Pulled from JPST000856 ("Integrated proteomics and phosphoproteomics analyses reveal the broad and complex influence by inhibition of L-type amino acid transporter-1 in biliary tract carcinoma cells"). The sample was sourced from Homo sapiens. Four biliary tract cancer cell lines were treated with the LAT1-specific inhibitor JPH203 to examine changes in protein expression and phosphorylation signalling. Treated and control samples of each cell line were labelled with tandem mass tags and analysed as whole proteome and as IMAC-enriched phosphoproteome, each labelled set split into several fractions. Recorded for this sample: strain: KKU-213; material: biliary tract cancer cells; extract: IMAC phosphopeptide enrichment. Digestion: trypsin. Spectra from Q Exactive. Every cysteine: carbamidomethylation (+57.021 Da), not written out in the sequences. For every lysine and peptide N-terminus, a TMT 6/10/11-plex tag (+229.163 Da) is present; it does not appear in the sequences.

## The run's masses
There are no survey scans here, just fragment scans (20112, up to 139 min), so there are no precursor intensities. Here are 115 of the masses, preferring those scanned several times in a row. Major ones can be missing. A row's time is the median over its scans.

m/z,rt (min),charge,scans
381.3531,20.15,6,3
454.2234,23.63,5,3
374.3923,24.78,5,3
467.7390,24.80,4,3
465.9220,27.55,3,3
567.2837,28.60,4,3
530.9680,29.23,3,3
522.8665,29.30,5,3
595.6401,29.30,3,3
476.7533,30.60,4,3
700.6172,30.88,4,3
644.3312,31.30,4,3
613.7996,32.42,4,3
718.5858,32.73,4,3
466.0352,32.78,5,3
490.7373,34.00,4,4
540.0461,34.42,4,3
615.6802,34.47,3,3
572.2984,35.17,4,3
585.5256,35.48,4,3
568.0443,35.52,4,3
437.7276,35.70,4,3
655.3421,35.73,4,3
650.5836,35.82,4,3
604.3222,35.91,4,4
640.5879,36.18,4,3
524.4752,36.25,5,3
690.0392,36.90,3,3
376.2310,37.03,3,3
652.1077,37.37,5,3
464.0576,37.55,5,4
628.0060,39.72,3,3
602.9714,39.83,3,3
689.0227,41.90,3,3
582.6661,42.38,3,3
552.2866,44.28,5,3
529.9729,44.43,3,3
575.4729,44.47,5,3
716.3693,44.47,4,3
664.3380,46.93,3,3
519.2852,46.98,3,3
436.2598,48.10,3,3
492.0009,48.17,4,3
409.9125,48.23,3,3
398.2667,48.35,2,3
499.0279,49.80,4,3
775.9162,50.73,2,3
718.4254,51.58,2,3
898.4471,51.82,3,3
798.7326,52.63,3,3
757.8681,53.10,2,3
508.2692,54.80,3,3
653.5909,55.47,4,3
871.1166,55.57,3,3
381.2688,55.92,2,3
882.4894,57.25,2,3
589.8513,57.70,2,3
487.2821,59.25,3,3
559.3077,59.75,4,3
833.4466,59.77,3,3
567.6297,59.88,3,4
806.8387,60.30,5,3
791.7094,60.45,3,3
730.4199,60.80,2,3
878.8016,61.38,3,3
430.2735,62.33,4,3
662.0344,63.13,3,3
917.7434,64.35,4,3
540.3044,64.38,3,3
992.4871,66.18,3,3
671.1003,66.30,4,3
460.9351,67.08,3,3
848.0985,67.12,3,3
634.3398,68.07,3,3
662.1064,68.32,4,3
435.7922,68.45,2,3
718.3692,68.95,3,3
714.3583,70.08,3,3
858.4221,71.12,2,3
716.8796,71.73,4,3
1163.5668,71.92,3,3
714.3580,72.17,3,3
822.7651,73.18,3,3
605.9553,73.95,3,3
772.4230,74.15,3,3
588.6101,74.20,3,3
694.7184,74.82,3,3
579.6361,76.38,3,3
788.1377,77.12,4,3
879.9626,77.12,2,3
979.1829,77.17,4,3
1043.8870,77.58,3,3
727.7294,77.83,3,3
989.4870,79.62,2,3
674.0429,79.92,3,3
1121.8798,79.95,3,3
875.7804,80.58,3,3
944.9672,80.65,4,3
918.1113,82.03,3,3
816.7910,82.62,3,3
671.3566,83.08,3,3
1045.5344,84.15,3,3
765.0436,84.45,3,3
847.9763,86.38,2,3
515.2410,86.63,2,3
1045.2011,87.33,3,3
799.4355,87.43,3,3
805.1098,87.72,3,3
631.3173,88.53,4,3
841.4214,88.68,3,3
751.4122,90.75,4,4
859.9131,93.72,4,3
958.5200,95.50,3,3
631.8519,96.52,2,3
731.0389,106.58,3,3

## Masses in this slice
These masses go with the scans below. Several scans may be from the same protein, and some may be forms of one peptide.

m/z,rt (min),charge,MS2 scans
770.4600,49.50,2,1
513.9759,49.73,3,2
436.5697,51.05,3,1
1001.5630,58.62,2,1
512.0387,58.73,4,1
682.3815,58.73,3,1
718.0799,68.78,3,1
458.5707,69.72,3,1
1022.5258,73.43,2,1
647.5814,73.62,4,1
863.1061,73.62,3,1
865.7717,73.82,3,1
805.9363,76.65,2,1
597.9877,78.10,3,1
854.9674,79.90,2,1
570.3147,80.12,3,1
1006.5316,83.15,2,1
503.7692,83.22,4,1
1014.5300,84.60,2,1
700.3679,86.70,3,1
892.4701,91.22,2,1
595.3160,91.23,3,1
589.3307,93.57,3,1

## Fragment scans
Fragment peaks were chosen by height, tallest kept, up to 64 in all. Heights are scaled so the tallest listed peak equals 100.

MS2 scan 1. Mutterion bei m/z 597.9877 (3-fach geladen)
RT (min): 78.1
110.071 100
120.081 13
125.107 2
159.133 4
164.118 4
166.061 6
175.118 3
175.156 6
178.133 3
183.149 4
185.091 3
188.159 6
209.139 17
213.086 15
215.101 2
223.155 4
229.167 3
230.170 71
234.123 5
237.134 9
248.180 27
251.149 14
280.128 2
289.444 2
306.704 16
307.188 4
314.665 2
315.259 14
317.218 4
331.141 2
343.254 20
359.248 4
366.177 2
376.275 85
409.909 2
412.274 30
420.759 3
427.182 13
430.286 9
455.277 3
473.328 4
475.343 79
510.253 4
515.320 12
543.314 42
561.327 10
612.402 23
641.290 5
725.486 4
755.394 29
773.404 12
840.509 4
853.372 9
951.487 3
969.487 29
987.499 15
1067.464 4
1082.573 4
Peak assignments:
  110.07 immonium H
  185.09 int. PD-CO
  209.14 int. HV-CO
  213.09 int. PD
  215.10 int. DV
  223.16 int. LH-CO
  230.17 whole tag
  237.13 int. HV
  251.15 int. LH
  306.70 y_3 2+
  315.26 a_1
  343.25 b_1
  359.25 y_1-NH3
  366.18 int. DLH
  376.28 y_1
  412.27 b_2-H3PO4
  420.76 y_5 2+
  427.18 int. PDVD
  475.34 y_2
  510.25 b_2
  543.31 b_3-H3PO4
  612.40 y_3
  641.29 b_3
  725.49 y_4
  755.39 b_5-H3PO4
  840.51 y_5
  853.37 b_5
  969.49 b_7-H3PO4
  1067.46 b_7
  1082.57 b_8-H3PO4
Best match: IS(+79.97)MPDVDLHVK
Conf.: 99%

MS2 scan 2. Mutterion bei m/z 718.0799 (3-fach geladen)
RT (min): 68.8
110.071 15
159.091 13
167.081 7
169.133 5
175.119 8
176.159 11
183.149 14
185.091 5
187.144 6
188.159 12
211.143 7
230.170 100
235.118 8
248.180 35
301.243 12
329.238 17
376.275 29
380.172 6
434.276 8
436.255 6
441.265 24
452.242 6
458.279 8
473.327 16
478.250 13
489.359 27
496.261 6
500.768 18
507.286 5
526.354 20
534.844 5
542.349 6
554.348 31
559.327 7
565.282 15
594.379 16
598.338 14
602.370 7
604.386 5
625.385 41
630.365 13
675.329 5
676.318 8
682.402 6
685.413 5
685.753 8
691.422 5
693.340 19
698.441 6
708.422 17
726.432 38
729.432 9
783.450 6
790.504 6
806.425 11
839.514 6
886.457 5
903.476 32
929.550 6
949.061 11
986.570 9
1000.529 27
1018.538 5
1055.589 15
Peak assignments:
  230.17 whole tag
  301.24 a_1
  329.24 b_1
  376.28 y_1
  458.28 b_2
  489.36 y_2
  534.84 b_6-H3PO4 2+
  598.34 b_4-H3PO4
  604.39 y_3
  685.41 prec-H3PO4 3+
  685.75 prec-H3PO4 3+ 13C
  783.45 b_11-H3PO4 2+
  929.55 y_6
  986.57 y_7
Best match: VEGT(+79.97)LKGPEVDLK
Conf.: 99%

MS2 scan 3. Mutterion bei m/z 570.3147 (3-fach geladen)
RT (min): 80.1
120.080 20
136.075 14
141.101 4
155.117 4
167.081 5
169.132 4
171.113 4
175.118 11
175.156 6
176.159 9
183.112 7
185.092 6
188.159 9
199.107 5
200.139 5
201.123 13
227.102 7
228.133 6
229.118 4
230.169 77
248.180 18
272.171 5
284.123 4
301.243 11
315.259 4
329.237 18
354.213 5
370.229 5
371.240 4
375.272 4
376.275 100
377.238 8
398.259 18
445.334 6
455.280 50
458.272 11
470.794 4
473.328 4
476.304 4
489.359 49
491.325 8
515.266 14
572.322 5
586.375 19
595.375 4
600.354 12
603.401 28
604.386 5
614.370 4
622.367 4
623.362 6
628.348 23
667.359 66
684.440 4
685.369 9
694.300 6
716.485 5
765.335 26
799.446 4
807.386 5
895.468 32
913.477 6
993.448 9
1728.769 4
Peak assignments:
  200.14 int. LN-CO
  201.12 int. DL-CO
  228.13 int. LN
  229.12 int. DL
  230.17 whole tag
  301.24 a_1
  329.24 b_1
  376.28 y_1
  398.26 b_2-H3PO4
  455.28 b_3-H3PO4
  489.36 y_2
  586.38 y_3-NH3
  603.40 y_3
  667.36 b_5-H3PO4
  716.49 y_4
  765.34 b_5
  895.47 b_7-H3PO4
  993.45 b_7
Best match: VS(+79.97)GPDLDLNLK
Conf.: 99%

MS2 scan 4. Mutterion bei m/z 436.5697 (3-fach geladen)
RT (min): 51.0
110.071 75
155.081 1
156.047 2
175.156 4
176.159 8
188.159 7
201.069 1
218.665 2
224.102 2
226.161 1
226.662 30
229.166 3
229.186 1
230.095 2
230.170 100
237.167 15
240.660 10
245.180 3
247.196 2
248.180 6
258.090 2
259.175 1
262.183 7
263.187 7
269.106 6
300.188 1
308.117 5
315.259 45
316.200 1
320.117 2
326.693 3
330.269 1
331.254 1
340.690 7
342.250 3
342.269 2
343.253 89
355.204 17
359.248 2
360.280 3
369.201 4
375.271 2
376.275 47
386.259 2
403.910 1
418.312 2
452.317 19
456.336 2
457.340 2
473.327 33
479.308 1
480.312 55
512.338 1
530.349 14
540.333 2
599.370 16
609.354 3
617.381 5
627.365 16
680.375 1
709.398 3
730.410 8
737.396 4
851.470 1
Peak assignments:
  110.07 immonium H
  155.08 int. GP
  230.17 whole tag
  237.17 y_2 2+
  240.66 b_2 2+
  269.11 int. HM
  300.19 y_4-H3PO4 2+
  315.26 a_1
  340.69 b_4-H3PO4 2+
  343.25 b_1
  359.25 y_1-NH3
  369.20 b_5-H3PO4 2+
  376.28 y_1
  403.91 prec-H3PO4 3+
  452.32 a_2
  473.33 y_2
  480.31 b_2
  512.34 y_3-H2O
  530.35 y_3
  599.37 y_4-H3PO4
  680.38 b_4-H3PO4
  730.41 y_5-H3PO4
  737.40 b_5-H3PO4
Best match: IHMS(+79.97)GPK
Conf.: 99%

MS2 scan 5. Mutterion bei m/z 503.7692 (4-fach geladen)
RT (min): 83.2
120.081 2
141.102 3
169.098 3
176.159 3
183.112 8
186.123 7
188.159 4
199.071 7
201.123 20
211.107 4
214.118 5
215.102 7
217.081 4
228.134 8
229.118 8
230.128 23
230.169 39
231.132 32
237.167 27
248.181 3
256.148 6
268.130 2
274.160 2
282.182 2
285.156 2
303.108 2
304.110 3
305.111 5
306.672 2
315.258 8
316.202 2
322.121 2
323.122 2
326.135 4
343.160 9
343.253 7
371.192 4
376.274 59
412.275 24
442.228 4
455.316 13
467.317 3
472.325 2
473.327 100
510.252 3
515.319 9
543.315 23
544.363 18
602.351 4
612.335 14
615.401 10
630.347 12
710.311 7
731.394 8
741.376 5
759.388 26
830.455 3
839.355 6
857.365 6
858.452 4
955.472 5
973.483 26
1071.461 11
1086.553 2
Peak assignments:
  141.10 int. AP-CO
  169.10 int. AP
  186.12 int. NV-CO
  199.07 int. SE-H2O
  201.12 int. EV-CO
  211.11 int. EV-H2O
  214.12 int. NV
  215.10 int. VD
  217.08 int. SE
  228.13 int. LN
  229.12 int. EV
  230.17 whole tag
  237.17 y_2 2+
  285.16 int. NVA
  315.26 a_1
  343.16 int. DLN
  343.25 b_1
  376.27 y_1
  412.28 b_2-H3PO4
  442.23 int. VDLN
  455.32 y_2-H2O
  473.33 y_2
  510.25 b_2
  543.32 b_3-H3PO4
  544.36 y_3
  615.40 y_4
  630.35 b_4-H3PO4
  710.31 b_4-H2O
  759.39 b_5-H3PO4
  839.36 b_5-H2O
  857.37 b_5
  858.45 b_6-H3PO4
  973.48 b_7-H3PO4
  1071.46 b_7
Best match: IS(+79.97)MSEVDLNVAAPK
Conf.: 99%

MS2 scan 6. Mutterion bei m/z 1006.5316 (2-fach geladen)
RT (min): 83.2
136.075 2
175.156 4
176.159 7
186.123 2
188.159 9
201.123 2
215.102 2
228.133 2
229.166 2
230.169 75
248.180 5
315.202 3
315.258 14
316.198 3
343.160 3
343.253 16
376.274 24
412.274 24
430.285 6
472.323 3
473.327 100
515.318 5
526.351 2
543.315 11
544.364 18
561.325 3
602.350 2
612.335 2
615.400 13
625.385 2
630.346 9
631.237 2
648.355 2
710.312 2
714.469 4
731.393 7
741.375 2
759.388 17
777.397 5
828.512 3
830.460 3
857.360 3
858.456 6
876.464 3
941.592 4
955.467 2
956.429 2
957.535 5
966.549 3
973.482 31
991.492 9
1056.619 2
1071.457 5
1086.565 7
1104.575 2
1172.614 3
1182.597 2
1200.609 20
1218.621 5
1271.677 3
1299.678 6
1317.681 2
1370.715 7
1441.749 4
The same neutral mass as scan 5, in a different charge state and at about the same time. A modification may sit on another residue here, which would move the fragments between the two sites. Recurring here: scan 5's b_1, b_5, b_7, y_1, y_2, y_3 and y_4.
Peak assignments:
  215.10 int. VD
  228.13 int. LN
  230.17 whole tag
  315.26 a_1
  343.16 int. DLN
  343.25 b_1
  376.27 y_1
  412.27 b_2-H2O
  430.29 b_2
  473.33 y_2
  526.35 y_3-H2O
  543.32 b_3-H2O
  544.36 y_3
  561.33 b_3
  615.40 y_4
  630.35 b_4-H3PO4
  710.31 b_4-H2O
  714.47 y_5
  759.39 b_5-H3PO4
  828.51 y_6
  857.36 b_5
  858.46 b_6-H3PO4
  941.59 y_7
  956.43 b_6
  957.54 prec-H3PO4 2+
  973.48 b_7-H3PO4
  1056.62 y_8
  1071.46 b_7
  1086.57 b_8-H3PO4
  1200.61 b_9-H3PO4
  1299.68 b_10-H3PO4
  1370.72 b_11-H3PO4
  1441.75 b_12-H3PO4
Best match: ISMS(+79.97)EVDLNVAAPK
Conf.: 90%
Could also be: IS(+79.97)MSEVDLNVAAPK [10%]

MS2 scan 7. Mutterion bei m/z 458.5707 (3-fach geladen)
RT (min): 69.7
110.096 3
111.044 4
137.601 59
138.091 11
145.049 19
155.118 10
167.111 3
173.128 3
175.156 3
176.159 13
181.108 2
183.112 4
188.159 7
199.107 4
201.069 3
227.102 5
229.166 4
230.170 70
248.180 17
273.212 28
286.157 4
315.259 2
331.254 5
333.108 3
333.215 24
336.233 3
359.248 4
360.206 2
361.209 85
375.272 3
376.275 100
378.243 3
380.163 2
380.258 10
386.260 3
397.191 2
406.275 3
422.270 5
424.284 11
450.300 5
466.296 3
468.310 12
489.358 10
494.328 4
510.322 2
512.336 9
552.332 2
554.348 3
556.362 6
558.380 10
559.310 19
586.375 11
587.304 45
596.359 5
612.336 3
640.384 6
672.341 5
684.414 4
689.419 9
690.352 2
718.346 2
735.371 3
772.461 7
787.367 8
Peak assignments:
  199.11 int. PE-CO
  227.10 int. PE
  230.17 whole tag
  333.22 a_1
  359.25 y_1-NH3
  361.21 b_1
  376.28 y_1
  489.36 y_2
  558.38 y_3-H3PO4
  559.31 a_3
  587.30 b_3
  689.42 y_4-H3PO4
  690.35 a_4
  718.35 b_4
  787.37 b_5-H3PO4
Best match: MPEMS(+79.97)IK
Conf.: 99%

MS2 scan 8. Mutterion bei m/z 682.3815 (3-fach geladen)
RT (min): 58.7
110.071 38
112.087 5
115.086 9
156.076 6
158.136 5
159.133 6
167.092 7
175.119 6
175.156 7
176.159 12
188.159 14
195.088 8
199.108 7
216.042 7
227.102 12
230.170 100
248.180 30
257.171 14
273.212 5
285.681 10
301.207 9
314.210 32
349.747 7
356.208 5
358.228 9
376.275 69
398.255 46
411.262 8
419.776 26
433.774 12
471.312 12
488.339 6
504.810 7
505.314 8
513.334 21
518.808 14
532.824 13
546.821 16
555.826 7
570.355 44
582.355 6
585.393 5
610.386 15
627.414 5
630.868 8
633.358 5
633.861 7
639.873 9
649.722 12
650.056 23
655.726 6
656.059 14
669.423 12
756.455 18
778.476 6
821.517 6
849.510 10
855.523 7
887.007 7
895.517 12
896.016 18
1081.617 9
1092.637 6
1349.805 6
Peak assignments:
  110.07 immonium H
  112.09 immonium R-NH3
  167.09 int. GH-CO
  195.09 int. GH
  199.11 int. PE-CO
  227.10 int. PE
  230.17 whole tag
  257.17 y_2 2+
  273.21 a_1
  285.68 y_3 2+
  301.21 b_1
  314.21 b_4 2+
  358.23 b_2
  376.28 y_1
  398.26 b_6-H3PO4 2+
  433.77 b_7-H3PO4 2+
  471.31 b_3
  513.33 y_2
  546.82 b_9-H3PO4 2+
  570.36 y_3
  610.39 b_4-NH3
  627.41 b_4
  639.87 b_11-H3PO4 2+
  649.72 prec-H3PO4 3+
  650.06 prec-H3PO4 3+ 13C
  669.42 y_4
  756.46 y_5
  855.52 y_6
  1081.62 y_8
  1092.64 b_9-H3PO4
Best match: AGLRVS(+79.97)APEVSVGHK
Conf.: 99%

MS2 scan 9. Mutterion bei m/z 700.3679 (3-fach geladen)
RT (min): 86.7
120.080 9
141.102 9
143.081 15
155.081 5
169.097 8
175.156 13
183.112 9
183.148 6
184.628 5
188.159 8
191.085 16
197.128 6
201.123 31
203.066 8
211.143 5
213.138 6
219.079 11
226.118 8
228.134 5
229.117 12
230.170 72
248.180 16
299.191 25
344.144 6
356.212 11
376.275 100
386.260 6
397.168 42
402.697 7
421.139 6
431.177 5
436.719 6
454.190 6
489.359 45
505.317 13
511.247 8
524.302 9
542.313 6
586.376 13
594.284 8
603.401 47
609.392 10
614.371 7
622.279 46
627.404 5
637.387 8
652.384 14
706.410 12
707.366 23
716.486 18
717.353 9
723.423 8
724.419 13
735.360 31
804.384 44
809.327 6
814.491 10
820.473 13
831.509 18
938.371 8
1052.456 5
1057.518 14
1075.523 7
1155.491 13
Peak assignments:
  183.11 int. IS-H2O
  191.09 int. SM-CO
  201.12 int. IS
  203.07 int. SD
  219.08 int. SM
  226.12 int. PQ
  228.13 int. LN
  229.12 int. DI
  230.17 whole tag
  344.14 int. DID
  376.28 y_1
  397.17 b_1
  421.14 int. SMSD
  431.18 int. SDID
  489.36 y_2
  524.30 b_3-H3PO4
  586.38 y_3-NH3
  594.28 a_3
  603.40 y_3
  622.28 b_3
  637.39 b_4-H3PO4
  707.37 a_4
  716.49 y_4
  717.35 b_4-H2O
  724.42 b_5-H3PO4
  735.36 b_4
  804.38 b_5-H2O
  814.49 y_5-NH3
  831.51 y_5
  1057.52 b_8-H3PO4
  1155.49 b_8
Best match: S(+79.97)PQISMSDIDLNLK
Conf.: 99%

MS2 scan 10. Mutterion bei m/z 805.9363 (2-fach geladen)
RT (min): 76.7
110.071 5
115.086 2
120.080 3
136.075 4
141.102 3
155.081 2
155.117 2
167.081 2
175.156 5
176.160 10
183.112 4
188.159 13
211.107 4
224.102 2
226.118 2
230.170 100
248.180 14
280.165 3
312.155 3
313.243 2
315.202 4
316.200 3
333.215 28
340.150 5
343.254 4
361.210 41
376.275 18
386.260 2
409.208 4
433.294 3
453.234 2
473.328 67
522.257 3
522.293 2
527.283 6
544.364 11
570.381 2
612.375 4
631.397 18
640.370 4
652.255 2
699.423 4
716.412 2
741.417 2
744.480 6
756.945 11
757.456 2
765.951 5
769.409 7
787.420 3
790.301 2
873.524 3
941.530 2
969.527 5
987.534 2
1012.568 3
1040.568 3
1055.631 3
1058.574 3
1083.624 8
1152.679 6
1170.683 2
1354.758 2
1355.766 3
Peak assignments:
  230.17 whole tag
  333.22 a_1
  361.21 b_1
  376.28 y_1
  473.33 y_2
  527.28 b_3-H3PO4
  544.36 y_3
  631.40 y_4
  640.37 b_4-H3PO4
  744.48 y_5
  756.95 prec-H3PO4 2+
  769.41 b_5-H3PO4
  873.52 y_6
  969.53 b_7-H3PO4
  1040.57 b_8-H3PO4
  1055.63 y_8-H3PO4
  1152.68 y_9-H3PO4
Best match: MPS(+79.97)LEISAPK
Conf.: 99%

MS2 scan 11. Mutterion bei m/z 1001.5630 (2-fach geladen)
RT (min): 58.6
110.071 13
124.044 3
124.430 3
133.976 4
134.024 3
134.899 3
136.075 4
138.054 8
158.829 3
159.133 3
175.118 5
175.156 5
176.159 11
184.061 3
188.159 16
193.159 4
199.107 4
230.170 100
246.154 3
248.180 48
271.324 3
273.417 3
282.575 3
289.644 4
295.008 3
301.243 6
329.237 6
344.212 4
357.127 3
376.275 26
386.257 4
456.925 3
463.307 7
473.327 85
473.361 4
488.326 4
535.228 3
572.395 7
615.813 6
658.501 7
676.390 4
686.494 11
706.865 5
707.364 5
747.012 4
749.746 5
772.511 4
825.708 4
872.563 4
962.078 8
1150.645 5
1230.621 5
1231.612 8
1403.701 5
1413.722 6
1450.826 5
Peak assignments:
  136.08 immonium Y
  230.17 whole tag
  301.24 a_1
  329.24 b_1
  376.28 y_1
  473.33 y_2
  572.40 y_3
  615.81 b_6 2+
  658.50 a_2
  686.49 b_2
  706.87 b_8-H2O 2+
  707.36 b_8-H2O 2+ 13C
  772.51 y_5
  872.56 b_4
  1230.62 b_6
Best match: VKGEY(+79.97)DVTVPK
Conf.: 99%

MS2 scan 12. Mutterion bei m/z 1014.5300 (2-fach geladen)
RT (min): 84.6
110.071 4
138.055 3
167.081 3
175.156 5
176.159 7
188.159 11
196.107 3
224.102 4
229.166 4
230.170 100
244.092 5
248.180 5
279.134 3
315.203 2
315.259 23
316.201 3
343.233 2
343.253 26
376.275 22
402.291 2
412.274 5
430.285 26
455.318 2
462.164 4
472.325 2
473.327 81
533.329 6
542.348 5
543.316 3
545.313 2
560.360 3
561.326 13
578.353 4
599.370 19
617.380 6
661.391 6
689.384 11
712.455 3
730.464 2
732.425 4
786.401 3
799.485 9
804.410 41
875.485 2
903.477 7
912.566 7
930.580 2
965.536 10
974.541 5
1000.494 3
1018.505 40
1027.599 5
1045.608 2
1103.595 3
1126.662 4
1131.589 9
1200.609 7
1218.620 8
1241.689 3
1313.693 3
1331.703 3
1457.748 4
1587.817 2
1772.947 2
Peak assignments:
  230.17 whole tag
  244.09 int. QD
  315.26 a_1
  343.25 b_1
  376.28 y_1
  402.29 a_2
  412.27 b_2-H2O
  430.29 b_2
  455.32 y_2-H2O
  462.16 int. SMQD
  473.33 y_2
  533.33 a_3
  542.35 y_3-H3PO4
  543.32 b_3-H2O
  561.33 b_3
  599.37 y_4-H3PO4
  661.39 a_4
  689.38 b_4
  712.46 y_5-H3PO4
  786.40 b_5-H2O
  799.49 y_6-H3PO4
  804.41 b_5
  875.49 a_6
  903.48 b_6
  912.57 y_7-H3PO4
  965.54 prec-H3PO4 2+
  1000.49 b_7-H2O
  1018.51 b_7
  1027.60 y_8-H3PO4
  1103.60 a_8
  1126.66 y_9-H3PO4
  1131.59 b_8
  1200.61 b_9-H2O
  1218.62 b_9
  1241.69 y_10-H3PO4
  1313.69 b_10-H2O
  1331.70 b_10
  1457.75 b_12-H3PO4
  1587.82 y_13-H3PO4
Best match: ISMQDVDLSLGS(+79.97)PK
Conf.: 75%
Could also be: ISMQDVDLS(+79.97)LGSPK [20%]

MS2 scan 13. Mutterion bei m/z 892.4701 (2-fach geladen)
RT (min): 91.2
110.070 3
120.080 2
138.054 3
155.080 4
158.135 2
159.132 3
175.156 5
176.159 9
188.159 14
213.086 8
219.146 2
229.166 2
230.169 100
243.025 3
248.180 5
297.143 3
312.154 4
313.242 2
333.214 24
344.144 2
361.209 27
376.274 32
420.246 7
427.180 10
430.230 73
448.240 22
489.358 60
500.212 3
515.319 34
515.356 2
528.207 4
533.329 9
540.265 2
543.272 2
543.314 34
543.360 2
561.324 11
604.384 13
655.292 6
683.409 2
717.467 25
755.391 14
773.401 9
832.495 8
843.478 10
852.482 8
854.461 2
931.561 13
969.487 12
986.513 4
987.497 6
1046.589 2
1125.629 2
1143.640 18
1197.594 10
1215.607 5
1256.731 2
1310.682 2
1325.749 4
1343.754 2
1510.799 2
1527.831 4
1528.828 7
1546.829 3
Peak assignments:
  213.09 int. PD
  230.17 whole tag
  312.15 int. PDV
  333.21 a_1
  344.14 int. DLD
  361.21 b_1
  376.27 y_1
  427.18 int. PDVD
  430.23 b_2-H3PO4
  489.36 y_2
  500.21 a_2
  528.21 b_2
  540.27 int. PDVDL
  543.31 b_3-H3PO4
  604.38 y_3
  655.29 int. PDVDLD
  717.47 y_4
  755.39 b_5-H3PO4
  832.50 y_5
  843.48 prec-H3PO4 2+
  854.46 b_6-H3PO4
  931.56 y_6
  969.49 b_7-H3PO4
  1046.59 y_7
  1125.63 y_8-H2O
  1143.64 y_8
  1197.59 b_9-H3PO4
  1256.73 y_9
  1310.68 b_10-H3PO4
  1325.75 y_10-H3PO4
Best match: MS(+79.97)LPDVDLDLK
Conf.: 99%

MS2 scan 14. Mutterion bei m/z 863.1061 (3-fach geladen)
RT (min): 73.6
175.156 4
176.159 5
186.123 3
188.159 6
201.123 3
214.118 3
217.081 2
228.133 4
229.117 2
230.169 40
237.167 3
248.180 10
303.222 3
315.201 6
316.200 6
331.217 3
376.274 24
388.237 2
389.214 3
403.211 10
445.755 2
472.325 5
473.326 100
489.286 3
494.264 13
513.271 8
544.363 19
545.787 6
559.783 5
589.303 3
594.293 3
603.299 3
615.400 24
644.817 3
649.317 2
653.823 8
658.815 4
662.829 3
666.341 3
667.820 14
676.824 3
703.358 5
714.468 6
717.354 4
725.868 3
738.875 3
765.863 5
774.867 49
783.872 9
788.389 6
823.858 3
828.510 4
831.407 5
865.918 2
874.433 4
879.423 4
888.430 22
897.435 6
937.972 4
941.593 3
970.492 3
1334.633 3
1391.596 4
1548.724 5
Relative to scan 6, the neutral mass is about 575.25 Da heavier. Recurring here: that scan's y_1, y_2, y_3, y_4, y_5, y_6 and y_7.
Peak assignments:
  186.12 int. NV-CO
  201.12 int. EV-CO
  214.12 int. NV
  217.08 int. SE
  228.13 int. LN
  229.12 int. EV
  230.17 whole tag
  237.17 y_2 2+
  303.22 a_1
  331.22 b_1
  376.27 y_1
  388.24 b_2
  403.21 b_5 2+
  473.33 y_2
  489.29 b_3
  494.26 b_7-H3PO4 2+
  544.36 y_3
  559.78 b_8-H3PO4 2+
  603.30 b_9-H3PO4 2+
  615.40 y_4
  649.32 b_4
  667.82 b_10-H3PO4 2+
  714.47 y_5
  717.35 b_11-H3PO4 2+
  774.87 b_12-H3PO4 2+
  788.39 b_5-NH3
  823.86 b_12 2+
  828.51 y_6
  831.41 b_13-H3PO4 2+
  888.43 b_14-H3PO4 2+
  937.97 b_15-H3PO4 2+
  941.59 y_7
  1334.63 b_10-H3PO4
  1548.72 b_12-H3PO4
Best match: TGTCRIS(+79.97)MSEVDLNVAAPK
Conf.: 99%

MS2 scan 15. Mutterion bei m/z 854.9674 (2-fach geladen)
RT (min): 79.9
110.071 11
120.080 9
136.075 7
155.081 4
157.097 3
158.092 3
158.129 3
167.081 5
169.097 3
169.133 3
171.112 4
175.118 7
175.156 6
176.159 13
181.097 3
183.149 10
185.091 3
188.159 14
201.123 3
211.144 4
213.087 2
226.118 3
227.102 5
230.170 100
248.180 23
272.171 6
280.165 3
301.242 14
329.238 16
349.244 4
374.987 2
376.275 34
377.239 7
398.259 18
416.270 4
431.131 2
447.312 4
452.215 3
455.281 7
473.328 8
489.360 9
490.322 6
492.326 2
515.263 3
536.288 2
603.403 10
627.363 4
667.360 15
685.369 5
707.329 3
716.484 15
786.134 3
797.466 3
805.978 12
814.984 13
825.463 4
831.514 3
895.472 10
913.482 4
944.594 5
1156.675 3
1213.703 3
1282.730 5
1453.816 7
The same neutral mass as scan 3, in a different charge state and at about the same time. Recurring here: that scan's b_1, y_1, y_2, y_3 and y_4.
Peak assignments:
  230.17 whole tag
  301.24 a_1
  329.24 b_1
  376.28 y_1
  398.26 b_2-H3PO4
  455.28 b_3-H3PO4
  489.36 y_2
  603.40 y_3
  667.36 b_5-H3PO4
  716.48 y_4
  805.98 prec-H3PO4 2+
  831.51 y_5
  895.47 b_7-H3PO4
  944.59 y_6
  1156.68 y_8
  1213.70 y_9
  1282.73 y_10-H3PO4
Best match: VS(+79.97)GPDLDLNLK
Conf.: 99%

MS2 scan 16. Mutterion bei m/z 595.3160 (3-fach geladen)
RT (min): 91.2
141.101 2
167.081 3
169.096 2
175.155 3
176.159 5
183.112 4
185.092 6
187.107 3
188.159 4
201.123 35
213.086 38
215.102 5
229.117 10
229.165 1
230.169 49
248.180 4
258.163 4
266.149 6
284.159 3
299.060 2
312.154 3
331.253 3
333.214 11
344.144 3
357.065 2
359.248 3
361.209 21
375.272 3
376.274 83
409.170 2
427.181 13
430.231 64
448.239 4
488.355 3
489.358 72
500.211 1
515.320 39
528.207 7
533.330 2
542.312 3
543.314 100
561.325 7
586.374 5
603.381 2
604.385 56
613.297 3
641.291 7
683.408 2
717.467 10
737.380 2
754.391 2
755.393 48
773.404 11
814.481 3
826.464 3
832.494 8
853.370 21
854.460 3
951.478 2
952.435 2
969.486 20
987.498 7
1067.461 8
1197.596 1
The same neutral mass as scan 13, in a different charge state and at about the same time. Shared peaks include that scan's b_1, b_2, y_1, y_2, y_3, y_4 and y_5.
Peak assignments:
  185.09 int. PD-CO
  187.11 int. DV-CO
  201.12 int. DL-CO
  213.09 int. PD
  215.10 int. DV
  229.12 int. DL
  230.17 whole tag
  312.15 int. PDV
  333.21 a_1
  344.14 int. DLD
  359.25 y_1-NH3
  361.21 b_1
  376.27 y_1
  427.18 int. PDVD
  430.23 b_2-H3PO4
  489.36 y_2
  500.21 a_2
  528.21 b_2
  543.31 b_3-H3PO4
  586.37 y_3-H2O
  604.39 y_3
  613.30 a_3
  641.29 b_3
  717.47 y_4
  755.39 b_5-H3PO4
  814.48 y_5-H2O
  832.49 y_5
  853.37 b_5
  854.46 b_6-H3PO4
  952.44 b_6
  969.49 b_7-H3PO4
  1067.46 b_7
  1197.60 b_9-H3PO4
Best match: MS(+79.97)LPDVDLDLK
Conf.: 99%

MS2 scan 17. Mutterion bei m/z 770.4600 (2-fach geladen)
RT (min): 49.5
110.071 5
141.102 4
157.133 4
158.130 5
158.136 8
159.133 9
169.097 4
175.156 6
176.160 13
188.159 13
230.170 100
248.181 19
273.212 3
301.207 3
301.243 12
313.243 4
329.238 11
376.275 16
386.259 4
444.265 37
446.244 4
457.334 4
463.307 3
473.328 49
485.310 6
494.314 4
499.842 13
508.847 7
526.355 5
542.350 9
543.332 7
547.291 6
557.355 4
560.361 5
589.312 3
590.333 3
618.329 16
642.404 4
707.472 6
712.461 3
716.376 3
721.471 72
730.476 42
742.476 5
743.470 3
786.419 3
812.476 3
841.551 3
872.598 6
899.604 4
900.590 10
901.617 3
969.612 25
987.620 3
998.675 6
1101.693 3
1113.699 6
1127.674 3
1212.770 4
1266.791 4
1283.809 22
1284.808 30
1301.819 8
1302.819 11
Peak assignments:
  230.17 whole tag
  301.24 a_1
  329.24 b_1
  376.28 y_1
  444.27 b_2
  473.33 y_2
  485.31 b_5-H3PO4 2+
  499.84 y_5-H3PO4 2+
  542.35 y_3-H3PO4
  543.33 b_3
  557.36 y_6-H3PO4 2+
  721.47 prec-H3PO4 2+
  872.60 a_4
  899.60 y_4-H3PO4
  900.59 b_4
  969.61 b_5-H3PO4
  998.68 y_5-H3PO4
  1113.70 y_6-H3PO4
Best match: VDVKS(+79.97)PK
Conf.: 99%

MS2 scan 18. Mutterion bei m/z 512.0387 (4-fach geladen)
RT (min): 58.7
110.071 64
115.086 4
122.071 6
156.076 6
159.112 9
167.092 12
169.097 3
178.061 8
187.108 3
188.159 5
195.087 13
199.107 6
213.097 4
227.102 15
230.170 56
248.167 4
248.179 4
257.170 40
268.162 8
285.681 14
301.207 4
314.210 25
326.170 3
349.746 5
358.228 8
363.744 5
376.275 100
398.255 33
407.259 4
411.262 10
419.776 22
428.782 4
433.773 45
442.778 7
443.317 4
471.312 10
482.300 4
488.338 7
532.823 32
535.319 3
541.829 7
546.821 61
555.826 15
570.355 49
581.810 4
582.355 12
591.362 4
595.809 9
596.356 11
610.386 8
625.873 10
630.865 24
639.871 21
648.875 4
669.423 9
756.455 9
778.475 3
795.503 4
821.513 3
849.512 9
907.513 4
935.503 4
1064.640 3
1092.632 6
The same neutral mass as scan 8, in a different charge state and at about the same time. The peaks in common include scan 8's b_3, b_4 2+, y_1, y_2 2+, y_3, y_3 2+, y_4 and y_5.
Peak assignments:
  110.07 immonium H
  159.11 int. VS-CO
  167.09 int. GH-CO
  169.10 int. AP
  187.11 int. VS
  195.09 int. GH
  199.11 int. PE-CO
  227.10 int. PE
  230.17 whole tag
  257.17 y_2 2+
  285.68 y_3 2+
  301.21 b_1
  314.21 b_4 2+
  326.17 int. PEV
  358.23 b_2
  363.74 b_5 2+
  376.28 y_1
  398.26 b_6-H3PO4 2+
  433.77 b_7-H3PO4 2+
  443.32 a_3
  471.31 b_3
  482.30 b_8-H3PO4 2+
  546.82 b_9-H3PO4 2+
  570.36 y_3
  595.81 b_9 2+
  596.36 b_10-H3PO4 2+
  610.39 b_4-NH3
  639.87 b_11-H3PO4 2+
  669.42 y_4
  756.46 y_5
  795.50 b_6-H3PO4
  1092.63 b_9-H3PO4
Best match: AGLRVS(+79.97)APEVSVGHK
Conf.: 99%

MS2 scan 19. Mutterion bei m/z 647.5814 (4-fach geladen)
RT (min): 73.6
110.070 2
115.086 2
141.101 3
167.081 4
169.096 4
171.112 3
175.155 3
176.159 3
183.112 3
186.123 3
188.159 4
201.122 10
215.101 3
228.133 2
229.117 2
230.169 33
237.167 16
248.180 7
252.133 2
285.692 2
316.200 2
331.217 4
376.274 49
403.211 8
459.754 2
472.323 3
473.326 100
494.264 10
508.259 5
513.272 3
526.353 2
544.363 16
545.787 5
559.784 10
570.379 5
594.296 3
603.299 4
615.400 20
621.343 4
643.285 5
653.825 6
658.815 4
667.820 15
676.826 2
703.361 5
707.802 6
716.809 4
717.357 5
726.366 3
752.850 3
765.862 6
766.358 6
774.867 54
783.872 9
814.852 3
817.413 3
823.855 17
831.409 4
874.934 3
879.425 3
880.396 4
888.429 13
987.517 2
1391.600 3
Same neutral mass as scan 14, in a different charge state and at about the same time. The peaks in common include that scan's b_1, b_5 2+, b_12 2+, y_1, y_2, y_2 2+, y_3 and y_4.
Peak assignments:
  141.10 int. AP-CO
  169.10 int. AP
  171.11 int. VA
  201.12 int. EV-CO
  215.10 int. VD
  228.13 int. LN
  229.12 int. EV
  230.17 whole tag
  237.17 y_2 2+
  331.22 b_1
  376.27 y_1
  403.21 b_5 2+
  459.75 b_6 2+
  473.33 y_2
  494.26 b_7-H3PO4 2+
  526.35 y_3-H2O
  544.36 y_3
  559.78 b_8-H3PO4 2+
  603.30 b_9-H3PO4 2+
  615.40 y_4
  643.29 b_9-H2O 2+
  667.82 b_10-H3PO4 2+
  707.80 b_10-H2O 2+
  716.81 b_10 2+
  717.36 b_11-H3PO4 2+
  774.87 b_12-H3PO4 2+
  814.85 b_12-H2O 2+
  823.86 b_12 2+
  831.41 b_13-H3PO4 2+
  880.40 b_13 2+
  888.43 b_14-H3PO4 2+
  987.52 b_7-H3PO4
Best match: TGTCRIS(+79.97)MSEVDLNVAAPK
Conf.: 98%

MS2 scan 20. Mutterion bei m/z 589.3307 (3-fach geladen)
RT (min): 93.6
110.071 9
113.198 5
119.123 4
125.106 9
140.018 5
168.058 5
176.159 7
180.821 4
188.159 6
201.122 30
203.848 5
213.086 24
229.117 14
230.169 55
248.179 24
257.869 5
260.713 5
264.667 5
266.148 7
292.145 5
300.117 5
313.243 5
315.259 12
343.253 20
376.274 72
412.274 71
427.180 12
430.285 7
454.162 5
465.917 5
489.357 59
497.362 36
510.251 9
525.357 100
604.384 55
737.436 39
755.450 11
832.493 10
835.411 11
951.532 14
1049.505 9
Peak assignments:
  201.12 int. DL-CO
  213.09 int. PD
  229.12 int. DL
  230.17 whole tag
  315.26 a_1
  343.25 b_1
  376.27 y_1
  412.27 b_2-H3PO4
  427.18 int. PDVD
  489.36 y_2
  510.25 b_2
  525.36 b_3-H3PO4
  604.38 y_3
  737.44 b_5-H3PO4
  832.49 y_5
  835.41 b_5
  951.53 b_7-H3PO4
  1049.51 b_7
Best match: IS(+79.97)IPDVDLDLK
Conf.: 99%

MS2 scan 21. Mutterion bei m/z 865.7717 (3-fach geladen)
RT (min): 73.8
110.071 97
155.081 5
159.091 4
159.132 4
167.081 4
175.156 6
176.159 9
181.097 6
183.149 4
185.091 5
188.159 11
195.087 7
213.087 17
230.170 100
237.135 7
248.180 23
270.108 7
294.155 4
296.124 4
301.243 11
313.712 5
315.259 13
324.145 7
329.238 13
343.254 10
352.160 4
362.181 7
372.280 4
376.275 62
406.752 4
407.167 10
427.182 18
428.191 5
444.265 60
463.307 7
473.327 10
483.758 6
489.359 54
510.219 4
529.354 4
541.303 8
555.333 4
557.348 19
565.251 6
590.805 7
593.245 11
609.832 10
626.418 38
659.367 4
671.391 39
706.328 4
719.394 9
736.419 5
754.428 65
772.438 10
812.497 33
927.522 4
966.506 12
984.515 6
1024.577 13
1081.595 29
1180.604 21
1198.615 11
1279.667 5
Peak assignments:
  110.07 immonium H
  155.08 int. GP
  159.09 immonium W
  185.09 int. PD-CO
  195.09 int. HG
  213.09 int. PD
  230.17 whole tag
  237.14 int. VH
  270.11 int. GPD
  294.16 int. VHG
  301.24 a_1
  313.71 y_3 2+
  324.15 int. WH
  329.24 b_1
  352.16 int. DVH
  376.28 y_1
  406.75 y_4 2+
  407.17 int. HGPD
  427.18 int. PDVD
  444.27 b_2
  489.36 y_2
  529.35 a_3
  541.30 y_7 2+
  557.35 b_3
  609.83 y_8 2+
  626.42 y_3
  659.37 y_9 2+
  671.39 b_4
  754.43 b_5-H3PO4
  812.50 y_4
  927.52 y_5
  966.51 b_7-H3PO4
  1024.58 y_6
  1081.60 y_7
  1180.60 b_9-H3PO4
  1279.67 b_10-H3PO4
Best match: VDINT(+79.97)PDVDVHGPDWHLK
Conf.: 99%

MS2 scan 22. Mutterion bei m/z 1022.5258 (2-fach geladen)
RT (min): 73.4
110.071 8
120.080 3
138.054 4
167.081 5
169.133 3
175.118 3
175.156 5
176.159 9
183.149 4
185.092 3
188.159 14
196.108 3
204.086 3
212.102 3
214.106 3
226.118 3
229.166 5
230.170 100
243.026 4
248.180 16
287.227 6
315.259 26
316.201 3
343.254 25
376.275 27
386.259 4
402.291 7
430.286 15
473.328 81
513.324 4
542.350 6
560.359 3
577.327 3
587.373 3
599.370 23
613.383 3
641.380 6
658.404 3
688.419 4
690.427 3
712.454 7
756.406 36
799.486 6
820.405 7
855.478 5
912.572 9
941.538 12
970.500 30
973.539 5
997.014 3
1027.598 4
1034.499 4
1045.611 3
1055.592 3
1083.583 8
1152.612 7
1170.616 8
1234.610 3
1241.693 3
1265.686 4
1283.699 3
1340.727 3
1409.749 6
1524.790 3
Peak assignments:
  230.17 whole tag
  315.26 a_1
  343.25 b_1
  376.28 y_1
  402.29 a_2
  430.29 b_2
  473.33 y_2
  513.32 b_3-CH4SO
  542.35 y_3-H3PO4
  599.37 y_4-H3PO4
  641.38 b_4-CH4SO
  712.45 y_5-H3PO4
  756.41 b_5-CH4SO
  799.49 y_6-H3PO4
  820.41 b_5
  855.48 b_6-CH4SO
  912.57 y_7-H3PO4
  970.50 b_7-CH4SO
  973.54 prec-H3PO4 2+
  1027.60 y_8-H3PO4
  1034.50 b_7
  1083.58 b_8-CH4SO
  1170.62 b_9-CH4SO
  1234.61 b_9
  1241.69 y_10-H3PO4
  1283.70 b_10-CH4SO
  1340.73 b_11-CH4SO
Best match: ISM(+15.99)QDVDLSLGS(+79.97)PK
Conf.: 99%

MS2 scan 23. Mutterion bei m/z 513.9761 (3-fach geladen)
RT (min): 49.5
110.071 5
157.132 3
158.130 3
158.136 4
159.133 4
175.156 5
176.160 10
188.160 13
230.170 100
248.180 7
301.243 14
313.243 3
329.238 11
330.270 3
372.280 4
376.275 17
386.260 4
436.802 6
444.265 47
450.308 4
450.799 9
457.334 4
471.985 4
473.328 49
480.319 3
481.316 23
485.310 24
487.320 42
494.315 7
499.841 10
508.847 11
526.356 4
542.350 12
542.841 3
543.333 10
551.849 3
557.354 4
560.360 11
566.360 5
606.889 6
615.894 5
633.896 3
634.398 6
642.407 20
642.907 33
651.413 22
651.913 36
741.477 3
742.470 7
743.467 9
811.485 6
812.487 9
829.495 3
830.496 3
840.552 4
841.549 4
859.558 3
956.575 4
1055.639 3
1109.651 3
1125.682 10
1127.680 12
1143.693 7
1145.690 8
The same neutral mass as scan 17, in a different charge state and at about the same time. Recurring here: scan 17's b_1, b_2, b_3, y_1 and y_2.
Peak assignments:
  230.17 whole tag
  301.24 a_1
  329.24 b_1
  376.28 y_1
  444.27 b_2
  450.31 y_4-H3PO4 2+
  450.80 b_4 2+
  473.33 y_2
  481.32 prec-H3PO4 3+
  485.31 b_5-H3PO4 2+
  499.84 y_5-H3PO4 2+
  542.35 y_3-H3PO4
  543.33 b_3
  557.35 y_6-H3PO4 2+
Best match: VDVKS(+79.97)PK
Conf.: 99%

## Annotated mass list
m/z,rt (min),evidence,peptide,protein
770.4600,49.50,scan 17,VDVKS(+79.97)PK,AHNAK
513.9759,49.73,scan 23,VDVKS(+79.97)PK,AHNAK
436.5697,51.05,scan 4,IHMS(+79.97)GPK,AHNAK
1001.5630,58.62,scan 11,VKGEY(+79.97)DVTVPK,AHNAK
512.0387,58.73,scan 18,AGLRVS(+79.97)APEVSVGHK,AHNAK
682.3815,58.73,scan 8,AGLRVS(+79.97)APEVSVGHK,AHNAK
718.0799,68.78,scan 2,VEGT(+79.97)LKGPEVDLK,AHNAK
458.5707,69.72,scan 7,MPEMS(+79.97)IK,AHNAK
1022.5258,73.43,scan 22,ISM(+15.99)QDVDLSLGS(+79.97)PK,AHNAK
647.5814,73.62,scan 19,TGTCRIS(+79.97)MSEVDLNVAAPK,AHNAK
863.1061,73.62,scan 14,TGTCRIS(+79.97)MSEVDLNVAAPK,AHNAK
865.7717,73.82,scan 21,VDINT(+79.97)PDVDVHGPDWHLK,AHNAK
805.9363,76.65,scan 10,MPS(+79.97)LEISAPK,AHNAK
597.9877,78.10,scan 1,IS(+79.97)MPDVDLHVK,AHNAK
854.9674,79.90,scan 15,VS(+79.97)GPDLDLNLK,AHNAK
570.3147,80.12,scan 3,VS(+79.97)GPDLDLNLK,AHNAK
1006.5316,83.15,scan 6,ISMS(+79.97)EVDLNVAAPK (site uncertain),AHNAK
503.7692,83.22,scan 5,IS(+79.97)MSEVDLNVAAPK,AHNAK
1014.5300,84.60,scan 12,ISMQDVDLSLGS(+79.97)PK (site uncertain),AHNAK
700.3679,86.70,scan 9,S(+79.97)PQISMSDIDLNLK,AHNAK
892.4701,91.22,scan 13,MS(+79.97)LPDVDLDLK,AHNAK
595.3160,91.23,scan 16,MS(+79.97)LPDVDLDLK,AHNAK
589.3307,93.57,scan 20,IS(+79.97)IPDVDLDLK,AHNAK

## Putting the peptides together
- Scans 1, 2, 3, 4, 5, 6, 7, 8, 9, 10, 11, 12, 13, 14, 15, 16, 17, 18, 19, 20, 21, 22 and 23: 16 peptides of Neuroblast differentiation-associated protein AHNAK (AHNAK, Q09666). These scans cover residues 327-341, 500-513, 564-582, 697-707, 711-721, 1067-1077, 1441-1447, 4516-4529, 4762-4779, 4849-4859, 4874-4886, 4906-4915, 5028-5034, 5073-5079 and 5297-5307 of its 5890 residues.